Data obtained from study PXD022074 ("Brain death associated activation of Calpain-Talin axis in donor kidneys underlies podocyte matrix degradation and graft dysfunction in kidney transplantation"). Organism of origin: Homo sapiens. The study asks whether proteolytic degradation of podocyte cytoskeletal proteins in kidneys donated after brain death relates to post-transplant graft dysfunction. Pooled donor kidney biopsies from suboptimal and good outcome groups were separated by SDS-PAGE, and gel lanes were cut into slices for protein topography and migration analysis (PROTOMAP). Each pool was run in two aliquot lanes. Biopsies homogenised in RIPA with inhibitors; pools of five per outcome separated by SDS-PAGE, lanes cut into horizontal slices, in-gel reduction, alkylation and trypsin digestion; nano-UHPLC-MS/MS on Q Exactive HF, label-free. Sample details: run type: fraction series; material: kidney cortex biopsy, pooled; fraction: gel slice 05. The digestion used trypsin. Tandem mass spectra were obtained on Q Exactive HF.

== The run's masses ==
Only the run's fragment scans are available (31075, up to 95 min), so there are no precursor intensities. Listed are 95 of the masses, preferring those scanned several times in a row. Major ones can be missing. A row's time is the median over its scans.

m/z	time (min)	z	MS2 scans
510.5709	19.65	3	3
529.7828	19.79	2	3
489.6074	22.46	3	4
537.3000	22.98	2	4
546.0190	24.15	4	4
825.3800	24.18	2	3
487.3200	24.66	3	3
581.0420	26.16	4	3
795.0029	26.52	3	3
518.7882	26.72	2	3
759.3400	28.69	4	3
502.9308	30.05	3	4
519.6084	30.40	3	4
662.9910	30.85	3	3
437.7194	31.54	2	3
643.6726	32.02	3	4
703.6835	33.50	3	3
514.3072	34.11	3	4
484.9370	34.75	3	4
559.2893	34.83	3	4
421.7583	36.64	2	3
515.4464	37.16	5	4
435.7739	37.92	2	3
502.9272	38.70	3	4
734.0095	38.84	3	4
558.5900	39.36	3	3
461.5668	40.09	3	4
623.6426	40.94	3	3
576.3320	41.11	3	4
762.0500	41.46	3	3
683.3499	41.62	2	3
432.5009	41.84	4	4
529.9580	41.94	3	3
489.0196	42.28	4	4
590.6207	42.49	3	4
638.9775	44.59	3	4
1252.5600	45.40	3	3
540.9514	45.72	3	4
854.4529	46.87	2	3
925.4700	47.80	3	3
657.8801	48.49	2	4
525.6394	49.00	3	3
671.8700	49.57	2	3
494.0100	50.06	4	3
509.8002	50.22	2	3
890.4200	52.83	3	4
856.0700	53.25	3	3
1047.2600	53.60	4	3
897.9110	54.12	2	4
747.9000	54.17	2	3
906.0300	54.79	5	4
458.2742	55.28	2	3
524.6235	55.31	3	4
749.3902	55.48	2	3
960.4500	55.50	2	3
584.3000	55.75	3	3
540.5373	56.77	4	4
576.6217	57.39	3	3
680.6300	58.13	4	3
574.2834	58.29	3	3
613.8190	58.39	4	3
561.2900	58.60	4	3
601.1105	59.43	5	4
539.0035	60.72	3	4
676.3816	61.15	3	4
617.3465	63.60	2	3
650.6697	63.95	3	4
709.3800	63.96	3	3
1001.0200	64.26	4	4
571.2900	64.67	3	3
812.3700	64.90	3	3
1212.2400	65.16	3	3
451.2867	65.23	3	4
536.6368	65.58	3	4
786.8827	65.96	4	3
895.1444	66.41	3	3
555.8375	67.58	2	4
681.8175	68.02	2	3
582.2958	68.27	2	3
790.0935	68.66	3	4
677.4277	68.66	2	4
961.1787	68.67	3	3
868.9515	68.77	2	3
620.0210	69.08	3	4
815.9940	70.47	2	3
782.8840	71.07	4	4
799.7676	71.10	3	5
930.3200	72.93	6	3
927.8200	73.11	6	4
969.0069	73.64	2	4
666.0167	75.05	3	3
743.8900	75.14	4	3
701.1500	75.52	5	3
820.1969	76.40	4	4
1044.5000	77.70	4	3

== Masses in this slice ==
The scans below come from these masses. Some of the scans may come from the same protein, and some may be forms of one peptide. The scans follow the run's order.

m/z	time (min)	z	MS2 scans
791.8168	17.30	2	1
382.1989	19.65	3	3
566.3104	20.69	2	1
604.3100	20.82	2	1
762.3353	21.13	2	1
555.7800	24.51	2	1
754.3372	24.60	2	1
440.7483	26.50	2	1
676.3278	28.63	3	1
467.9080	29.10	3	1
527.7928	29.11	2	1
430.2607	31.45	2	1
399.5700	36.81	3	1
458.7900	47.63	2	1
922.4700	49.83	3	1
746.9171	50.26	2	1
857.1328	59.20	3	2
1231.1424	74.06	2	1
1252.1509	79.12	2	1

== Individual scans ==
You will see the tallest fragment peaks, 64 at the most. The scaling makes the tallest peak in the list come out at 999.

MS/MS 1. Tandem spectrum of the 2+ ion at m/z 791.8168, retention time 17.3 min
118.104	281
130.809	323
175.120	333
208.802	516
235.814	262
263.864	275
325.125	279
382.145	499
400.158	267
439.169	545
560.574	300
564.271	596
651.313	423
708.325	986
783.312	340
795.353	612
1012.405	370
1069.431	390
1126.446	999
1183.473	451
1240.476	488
Explained peaks: 175.120 = y_1 +R | 564.271 = y_6 | 651.313 = y_7 +S | 708.325 = y_8 +G | 795.353 = y_9 +S | 1012.405 = y_11 +GC[+57.0215] | 1069.431 = y_12 +G | 1126.446 = y_13 +G | 1183.473 = y_14 +G | 1240.476 = y_15 +G | 400.158 = b_7 | 325.125 = b_6-H2O | 382.145 = b_7-H2O | 439.169 = b_8-H2O | 783.312 = parent-NH3^2
Likeliest peptide: GGGGGGGGGGGC[+57.0215]SGSGSSASR, 99%

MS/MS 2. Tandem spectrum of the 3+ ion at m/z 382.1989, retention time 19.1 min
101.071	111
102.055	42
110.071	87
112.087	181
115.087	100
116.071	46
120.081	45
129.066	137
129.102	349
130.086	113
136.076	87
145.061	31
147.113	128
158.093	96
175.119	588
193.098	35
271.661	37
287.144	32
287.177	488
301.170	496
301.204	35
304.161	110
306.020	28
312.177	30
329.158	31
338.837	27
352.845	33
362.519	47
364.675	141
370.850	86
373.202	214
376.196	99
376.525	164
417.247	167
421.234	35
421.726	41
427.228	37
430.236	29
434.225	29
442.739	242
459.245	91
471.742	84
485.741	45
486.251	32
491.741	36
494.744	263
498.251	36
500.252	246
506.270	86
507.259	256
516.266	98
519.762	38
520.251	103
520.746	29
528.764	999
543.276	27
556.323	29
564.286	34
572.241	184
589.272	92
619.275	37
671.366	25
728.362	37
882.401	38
Explained peaks: 175.119 = y_1 +R | 304.161 = y_2 +E | 417.247 = y_3 +L | 287.177 = y_4^2 +R | 373.202 = y_6^2 +GD | 301.170 = y_7^3 +R | 129.066 = b_2 +AG | 572.241 = b_6 | 364.675 = b_7^2 +R | 485.741 = b_9^2 +LE | 158.093 = y_1-NH3 | 556.323 = y_4-NH3 | 728.362 = y_6-NH3 | 442.739 = y_7-NH3^2 | 500.252 = y_8-NH3^2 | 528.764 = y_9-NH3^2 | 101.071 = a_2 | 376.196 = parent-H2O^3 | 376.525 = parent-NH3^3 | 329.158 = GDR internal | 102.055 = imm. E | 112.087 = imm. R-NH3
Likeliest peptide: AGDRGDRLER, 99%

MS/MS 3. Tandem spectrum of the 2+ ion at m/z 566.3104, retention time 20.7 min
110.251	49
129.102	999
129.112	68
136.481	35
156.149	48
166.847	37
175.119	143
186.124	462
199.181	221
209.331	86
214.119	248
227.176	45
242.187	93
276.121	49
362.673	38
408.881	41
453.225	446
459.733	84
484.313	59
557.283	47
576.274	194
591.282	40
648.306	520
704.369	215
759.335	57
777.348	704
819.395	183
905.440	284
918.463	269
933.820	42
Explained peaks: 175.119 = y_1 +R | 591.282 = y_5 | 648.306 = y_6 +G | 777.348 = y_7 +E | 905.440 = y_8 +K | 453.225 = y_8^2 | 227.176 = b_2 +LL | 484.313 = b_4 +KE | 759.335 = y_7-H2O | 199.181 = a_2 | 242.187 = LK internal | 129.112 = imm. R
Likeliest peptide: LLKEGSSNQR, 99%
Probably co-isolated: NVVDKGEGASR (2+), giving 214.119 = b_2 | 576.274 = y_6 | 704.369 = y_7 | 819.395 = y_8 | 918.463 = y_9

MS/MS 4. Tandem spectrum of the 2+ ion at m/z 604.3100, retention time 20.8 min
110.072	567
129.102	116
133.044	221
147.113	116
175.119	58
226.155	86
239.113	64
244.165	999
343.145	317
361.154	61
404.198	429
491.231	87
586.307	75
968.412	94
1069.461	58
Explained peaks: 147.113 = y_1 +K | 244.165 = y_2 +P | 491.231 = y_4 +C[+57.0215]S | 226.155 = b_2 +KP | 129.102 = y_1-H2O | 133.044 = imm. C(cam)
Likeliest peptide: KPGFTVSC[+57.0215]SPK, 90%

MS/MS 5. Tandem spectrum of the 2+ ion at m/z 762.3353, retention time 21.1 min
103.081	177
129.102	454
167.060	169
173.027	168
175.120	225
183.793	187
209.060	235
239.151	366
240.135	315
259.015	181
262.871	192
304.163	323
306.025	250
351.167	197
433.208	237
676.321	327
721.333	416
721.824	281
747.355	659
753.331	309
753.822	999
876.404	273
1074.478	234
Explained peaks: 175.120 = y_1 +R | 304.163 = y_2 +E | 433.208 = y_3 +E | 676.321 = y_6 +ATA | 747.355 = y_7 +A | 876.404 = y_8 +E | 1074.478 = y_10-CH4SO | 239.151 = b_2-H2O | 240.135 = b_2-NH3 | 753.331 = parent-H2O^2 | 753.822 = parent-NH3^2
Likeliest peptide: QKEM[+15.9949]DEAATAEER, 99%

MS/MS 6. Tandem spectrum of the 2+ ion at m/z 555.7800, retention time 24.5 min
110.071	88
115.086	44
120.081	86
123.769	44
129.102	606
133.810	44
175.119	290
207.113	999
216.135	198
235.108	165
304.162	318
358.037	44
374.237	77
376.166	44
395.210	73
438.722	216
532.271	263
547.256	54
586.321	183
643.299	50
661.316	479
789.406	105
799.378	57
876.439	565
Explained peaks: 175.119 = y_1 +R | 304.162 = y_2 +E | 532.271 = y_4 +VE | 661.316 = y_5 +E | 789.406 = y_6 +K | 395.210 = y_6^2 | 876.439 = y_7 +S | 438.722 = y_7^2 | 235.108 = b_2 +SF | 643.299 = y_5-H2O | 207.113 = a_2 | 547.256 = parent-NH3^2 | 216.135 = SK internal | 120.081 = imm. F
Likeliest peptide: SFSKEVEER, 90%

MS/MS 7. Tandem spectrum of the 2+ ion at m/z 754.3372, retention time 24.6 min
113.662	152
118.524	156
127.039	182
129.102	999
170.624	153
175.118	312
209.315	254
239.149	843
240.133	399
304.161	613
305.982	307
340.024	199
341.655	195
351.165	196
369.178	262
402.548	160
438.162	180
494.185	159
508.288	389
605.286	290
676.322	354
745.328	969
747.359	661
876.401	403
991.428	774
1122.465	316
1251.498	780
Compared with scan 5, the neutral mass is about 16.00 Da lighter. The peaks in common include scan 5's y_1, y_2, y_6, y_7 and y_8.
Explained peaks: 175.118 = y_1 +R | 304.161 = y_2 +E | 605.286 = y_5 +TAE | 676.322 = y_6 +A | 747.359 = y_7 +A | 876.401 = y_8 +E | 991.428 = y_9 +D | 1122.465 = y_10 +M | 1251.498 = y_11 +E | 239.149 = b_2-H2O | 240.133 = b_2-NH3 | 369.178 = b_3-NH3 | 745.328 = parent-H2O^2
Likeliest peptide: QKEMDEAATAEER, 99%

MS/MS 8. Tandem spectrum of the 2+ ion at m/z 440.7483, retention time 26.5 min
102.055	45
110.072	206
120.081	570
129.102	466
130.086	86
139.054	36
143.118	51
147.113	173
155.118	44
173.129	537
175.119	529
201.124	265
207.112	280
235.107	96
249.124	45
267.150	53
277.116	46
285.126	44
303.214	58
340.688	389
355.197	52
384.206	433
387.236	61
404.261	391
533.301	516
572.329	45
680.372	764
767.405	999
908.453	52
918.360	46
Explained peaks: 175.119 = y_1 +R | 303.214 = y_2 +K | 404.261 = y_3 +T | 533.301 = y_4 +E | 680.372 = y_5 +F | 340.688 = y_5^2 | 767.405 = y_6 +S | 384.206 = y_6^2 | 201.124 = b_2 +LS | 387.236 = y_3-NH3 | 173.129 = a_2 | 207.112 = SF-CO internal | 235.107 = SF internal | 249.124 = FE-CO internal | 277.116 = FE internal | 102.055 = imm. E | 120.081 = imm. F
Likeliest peptide: LSFETKR, 99%

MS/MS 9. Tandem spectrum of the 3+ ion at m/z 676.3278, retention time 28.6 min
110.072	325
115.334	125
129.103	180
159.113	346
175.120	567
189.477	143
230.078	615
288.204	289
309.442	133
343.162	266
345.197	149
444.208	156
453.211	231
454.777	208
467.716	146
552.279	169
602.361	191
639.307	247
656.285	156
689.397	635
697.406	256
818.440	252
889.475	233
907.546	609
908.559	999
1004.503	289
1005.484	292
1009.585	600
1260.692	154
Explained peaks: 175.120 = y_1 +R | 288.204 = y_2 +I | 602.361 = y_5 +GKE | 689.397 = y_6 +S | 345.197 = y_6^2 | 818.440 = y_7 +E | 889.475 = y_8 +A | 1004.503 = y_9 +D | 453.211 = b_4 | 552.279 = b_5 +V | 639.307 = b_6 +S | 467.716 = b_9-H2O^2 | 159.113 = a_2 | 110.072 = imm. H
Likeliest peptide: SVEHVSPDTADAESGKEIR, 99%

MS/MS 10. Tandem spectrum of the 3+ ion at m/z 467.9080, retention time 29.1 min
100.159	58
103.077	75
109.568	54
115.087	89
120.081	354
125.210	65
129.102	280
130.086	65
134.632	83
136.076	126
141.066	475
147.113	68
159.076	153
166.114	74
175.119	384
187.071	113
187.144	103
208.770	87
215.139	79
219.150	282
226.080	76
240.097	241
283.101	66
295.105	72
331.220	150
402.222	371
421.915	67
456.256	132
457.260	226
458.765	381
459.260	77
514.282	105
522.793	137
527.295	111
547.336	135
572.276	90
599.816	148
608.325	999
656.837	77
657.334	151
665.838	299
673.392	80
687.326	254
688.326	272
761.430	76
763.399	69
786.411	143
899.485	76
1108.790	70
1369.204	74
Explained peaks: 175.119 = y_1 +R | 331.220 = y_2 +R | 166.114 = y_2^2 | 402.222 = y_6^2 | 458.765 = y_7^2 +L | 522.793 = y_8^2 +Q | 608.325 = y_10^2 +GN | 665.838 = y_11^2 +D | 187.071 = b_2 +AD | 572.276 = y_4-NH3 | 786.411 = y_6-NH3 | 514.282 = y_8-NH3^2 | 599.816 = y_10-NH3^2 | 656.837 = y_11-H2O^2 | 226.080 = b_3-H2O | 159.076 = a_2 | 187.144 = LT-CO internal | 215.139 = LT internal
Likeliest peptide: ADGNQLTLEERR, 99%

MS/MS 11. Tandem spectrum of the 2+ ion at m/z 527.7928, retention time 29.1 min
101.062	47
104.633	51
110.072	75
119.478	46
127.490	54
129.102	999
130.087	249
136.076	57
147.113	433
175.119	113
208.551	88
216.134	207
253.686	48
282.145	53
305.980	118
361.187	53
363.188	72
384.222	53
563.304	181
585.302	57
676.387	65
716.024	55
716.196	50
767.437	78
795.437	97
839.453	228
Explained peaks: 147.113 = y_1 +K | 363.188 = y_3 +SE | 563.304 = y_5 +SL | 676.387 = y_6 +I | 839.453 = y_7 +Y | 216.134 = b_2 +SK | 129.102 = y_1-H2O | 130.087 = y_1-NH3 | 361.187 = b_3-H2O | 136.076 = imm. Y
Likeliest peptide: SKYISLSEK, 99%

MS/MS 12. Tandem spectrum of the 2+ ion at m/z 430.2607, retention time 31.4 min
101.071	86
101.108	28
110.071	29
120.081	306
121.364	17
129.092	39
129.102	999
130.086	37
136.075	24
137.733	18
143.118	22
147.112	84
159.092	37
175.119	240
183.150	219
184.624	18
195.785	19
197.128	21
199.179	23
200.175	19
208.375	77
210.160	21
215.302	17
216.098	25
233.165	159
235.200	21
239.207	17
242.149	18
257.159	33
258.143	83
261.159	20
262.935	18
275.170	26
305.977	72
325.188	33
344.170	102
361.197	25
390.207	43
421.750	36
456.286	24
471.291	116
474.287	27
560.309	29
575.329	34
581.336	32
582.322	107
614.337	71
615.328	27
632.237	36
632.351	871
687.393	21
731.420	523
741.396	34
Explained peaks: 175.119 = y_1 +R | 361.197 = y_2 +W | 474.287 = y_3 +L | 575.329 = y_4 +T | 632.351 = y_5 +G | 731.420 = y_6 +V | 344.170 = y_2-NH3 | 614.337 = y_5-H2O | 615.328 = y_5-NH3 | 210.160 = b_2-H2O | 101.108 = a_1 | 200.175 = a_2 | 421.750 = parent-NH3^2 | 258.143 = VGT internal | 159.092 = imm. W
Likeliest peptide: KVGTLWR, 99%

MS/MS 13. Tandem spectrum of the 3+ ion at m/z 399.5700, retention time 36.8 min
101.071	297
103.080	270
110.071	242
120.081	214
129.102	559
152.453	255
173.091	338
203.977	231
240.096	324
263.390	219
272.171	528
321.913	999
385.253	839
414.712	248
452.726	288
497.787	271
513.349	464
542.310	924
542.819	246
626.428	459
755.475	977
Explained peaks: 272.171 = y_2 +PR | 385.253 = y_3 +I | 513.349 = y_4 +K | 626.428 = y_5 +L | 755.475 = y_6 +E | 542.310 = y_9^2 +AEQ | 497.787 = y_8-H2O^2 | 101.071 = imm. Q
Likeliest peptide: IAEQELKIPR, 99%

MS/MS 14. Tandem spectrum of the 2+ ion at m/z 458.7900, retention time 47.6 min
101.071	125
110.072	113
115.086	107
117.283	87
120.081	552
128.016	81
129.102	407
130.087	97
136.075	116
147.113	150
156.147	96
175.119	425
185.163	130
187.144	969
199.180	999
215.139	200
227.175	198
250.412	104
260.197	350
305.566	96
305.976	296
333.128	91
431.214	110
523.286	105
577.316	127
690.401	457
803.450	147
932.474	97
Explained peaks: 147.113 = y_1 +K | 260.197 = y_2 +L | 577.316 = y_5 +TTD | 690.401 = y_6 +L | 227.175 = b_2 +LL | 129.102 = y_1-H2O | 130.087 = y_1-NH3 | 199.180 = a_2 | 431.214 = LTTD internal
Likeliest peptide: LLLTTDLK, 80% / LLLSLETK, 5%
The evidence is split between these peptides.

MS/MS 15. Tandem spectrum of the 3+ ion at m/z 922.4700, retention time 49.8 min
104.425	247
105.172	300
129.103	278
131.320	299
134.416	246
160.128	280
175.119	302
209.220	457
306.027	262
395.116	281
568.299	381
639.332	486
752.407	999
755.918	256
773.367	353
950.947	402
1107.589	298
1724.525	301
Explained peaks: 175.119 = y_1 +R | 568.299 = y_6 | 639.332 = y_7 +A | 752.407 = y_8 +I | 1107.589 = y_12 | 773.367 = b_15^2 | 950.947 = b_19^2
Likeliest peptide: DTSTIGQERVDSANALANGLIAGGHAAR, 90%

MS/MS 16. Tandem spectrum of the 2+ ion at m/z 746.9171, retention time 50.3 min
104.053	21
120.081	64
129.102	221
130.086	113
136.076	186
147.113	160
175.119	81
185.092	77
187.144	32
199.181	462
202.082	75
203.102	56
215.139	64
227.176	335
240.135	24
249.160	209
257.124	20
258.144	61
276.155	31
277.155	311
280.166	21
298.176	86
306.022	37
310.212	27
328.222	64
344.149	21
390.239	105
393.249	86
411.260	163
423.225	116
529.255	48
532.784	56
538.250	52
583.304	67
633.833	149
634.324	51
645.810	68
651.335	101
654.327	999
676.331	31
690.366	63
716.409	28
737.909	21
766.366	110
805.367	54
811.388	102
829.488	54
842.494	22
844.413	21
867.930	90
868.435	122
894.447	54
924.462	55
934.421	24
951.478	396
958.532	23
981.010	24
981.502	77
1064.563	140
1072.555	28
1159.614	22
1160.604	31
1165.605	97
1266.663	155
Explained peaks: 147.113 = y_1 +K | 276.155 = y_2 +E | 423.225 = y_3 +F | 538.250 = y_4 +D | 651.335 = y_5 +L | 766.366 = y_6 +D | 894.447 = y_7 +K | 951.478 = y_8 +G | 1064.563 = y_9 +I | 532.784 = y_9^2 | 1165.605 = y_10 +T | 583.304 = y_10^2 | 1266.663 = y_11 +T | 633.833 = y_11^2 | 690.366 = y_12^2 +L | 227.176 = b_2 +LL | 328.222 = b_3 +T | 842.494 = b_8 | 129.102 = y_1-H2O | 130.086 = y_1-NH3 | 258.144 = y_2-H2O | 310.212 = b_3-H2O | 411.260 = b_4-H2O | 199.181 = a_2 | 737.909 = parent-H2O^2 | 185.092 = TT-H2O internal | 187.144 = LT-CO internal | 203.102 = TT internal | 215.139 = LT internal | 120.081 = imm. F
Likeliest peptide: LLTTIGKDLDFEK, 99%

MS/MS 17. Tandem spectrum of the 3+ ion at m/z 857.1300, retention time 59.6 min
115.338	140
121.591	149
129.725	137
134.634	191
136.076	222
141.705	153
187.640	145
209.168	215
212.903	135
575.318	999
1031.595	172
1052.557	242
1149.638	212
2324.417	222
Explained peaks: 1052.557 = y_9 | 1149.638 = y_10 +P | 575.318 = y_10^2 | 136.076 = imm. Y
Likeliest peptide: SINDLKNTSGLLYPPEAPELQIR via the M+1 peak, 55%

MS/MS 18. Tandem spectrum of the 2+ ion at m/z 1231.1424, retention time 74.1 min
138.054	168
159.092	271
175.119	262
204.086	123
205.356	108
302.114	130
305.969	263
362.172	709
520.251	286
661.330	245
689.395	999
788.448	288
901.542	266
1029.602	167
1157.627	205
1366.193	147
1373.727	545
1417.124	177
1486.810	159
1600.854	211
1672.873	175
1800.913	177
Explained peaks: 175.119 = y_1 +R | 689.395 = y_6 | 788.448 = y_7 +V | 901.542 = y_8 +I | 1029.602 = y_9 +Q | 1373.727 = y_12 +SEQ | 1486.810 = y_13 +L | 1600.854 = y_14 +N | 1800.913 = y_16 +EA | 362.172 = b_3 +VFD | 661.330 = b_5 +WI | 302.114 = DW internal | 159.092 = imm. W
Likeliest peptide: VFDWIEANLSEQQIVSNTLVR, 99%

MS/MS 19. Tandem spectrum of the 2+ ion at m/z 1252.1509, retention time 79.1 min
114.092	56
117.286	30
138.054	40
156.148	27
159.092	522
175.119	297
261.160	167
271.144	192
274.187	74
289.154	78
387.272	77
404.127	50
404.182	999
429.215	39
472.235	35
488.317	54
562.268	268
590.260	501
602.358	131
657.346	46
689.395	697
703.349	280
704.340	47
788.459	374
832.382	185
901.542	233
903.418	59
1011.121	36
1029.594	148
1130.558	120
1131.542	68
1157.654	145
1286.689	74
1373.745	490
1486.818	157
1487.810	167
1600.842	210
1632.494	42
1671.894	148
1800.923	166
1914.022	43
Compared with scan 18, this peptide measures about 42.02 Da heavier. The peaks in common include that scan's y_6, y_7, y_8, y_9, y_12, y_13, y_14 and y_16. Shifted by that mass: scan 18's b_3 to 404.182, b_5 to 703.349.
Explained peaks: 175.119 = y_1 +R | 274.187 = y_2 +V | 387.272 = y_3 +L | 488.317 = y_4 +T | 602.358 = y_5 +N | 689.395 = y_6 +S | 788.459 = y_7 +V | 901.542 = y_8 +I | 1029.594 = y_9 +Q | 1157.654 = y_10 +Q | 1286.689 = y_11 +E | 1373.745 = y_12 +S | 1486.818 = y_13 +L | 1600.842 = y_14 +N | 1671.894 = y_15 +A | 1800.923 = y_16 +E | 1914.022 = y_17 +I | 289.154 = b_2 +[+42.0106]-VF | 404.182 = b_3 +D | 590.260 = b_4 +W | 703.349 = b_5 +I | 832.382 = b_6 +E | 903.418 = b_7 +A | 1130.558 = b_9 +NL | 271.144 = b_2-H2O | 114.092 = a_1 | 261.160 = a_2 | 562.268 = a_4 | 429.215 = WIE internal | 159.092 = imm. W | 1487.810 = y_13 13C
Likeliest peptide: [+42.0106]-VFDWIEANLSEQQIVSNTLVR, 90%

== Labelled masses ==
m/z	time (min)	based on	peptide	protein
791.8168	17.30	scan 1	GGGGGGGGGGGC[+57.0215]SGSGSSASR	PI4KA
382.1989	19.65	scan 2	AGDRGDRLER	EIF4G1
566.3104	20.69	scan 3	LLKEGSSNQR	EIF4G1
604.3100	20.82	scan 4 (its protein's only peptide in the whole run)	KPGFTVSC[+57.0215]SPK	AGBL2 (rests on one peptide)
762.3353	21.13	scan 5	QKEM[+15.9949]DEAATAEER	EIF4G1
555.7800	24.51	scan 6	SFSKEVEER	EIF4G1
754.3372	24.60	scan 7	QKEMDEAATAEER	EIF4G1
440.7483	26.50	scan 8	LSFETKR	CD109
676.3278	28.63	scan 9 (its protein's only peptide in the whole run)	SVEHVSPDTADAESGKEIR	RB1CC1 (rests on one peptide)
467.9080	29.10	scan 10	ADGNQLTLEERR	CD109
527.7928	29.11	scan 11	SKYISLSEK	PI4KA
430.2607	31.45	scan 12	KVGTLWR	EIF4G1
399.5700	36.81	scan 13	IAEQELKIPR	SYNE2
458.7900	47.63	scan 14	LLLTTDLK (uncertain)	SYNE2, if the peptide is right
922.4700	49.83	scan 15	DTSTIGQERVDSANALANGLIAGGHAAR	SPTBN2
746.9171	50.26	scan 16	LLTTIGKDLDFEK	EIF4G1 (or a close relative)
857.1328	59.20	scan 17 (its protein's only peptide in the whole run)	SINDLKNTSGLLYPPEAPELQIR via the M+1 peak (uncertain)	TRAPPC8, if the peptide is right (rests on one peptide)
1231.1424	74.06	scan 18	VFDWIEANLSEQQIVSNTLVR	EIF4G1
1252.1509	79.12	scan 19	[+42.0106]-VFDWIEANLSEQQIVSNTLVR	EIF4G1

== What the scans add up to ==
- Scans 1 and 11: 2 peptides of Phosphatidylinositol 4-kinase alpha (PI4KA, P42356). These scans cover residues 8-28 and 1530-1538 of its 2102 residues.
- Scans 2, 3, 5, 6, 7, 12, 16, 18 and 19: 7 peptides of Eukaryotic translation initiation factor 4 gamma 1 (EIF4G1, Q04637). These scans cover residues 865-877, 938-950, 1154-1163, 1185-1193, 1391-1397 and 1450-1480 of its 1599 residues. 1 of the peptides could also come from a close relative.
- Scans 8 and 10: 2 peptides of CD109 antigen (CD109, Q6YHK3). These scans cover residues 122-128 and 375-386 of its 1445 residues.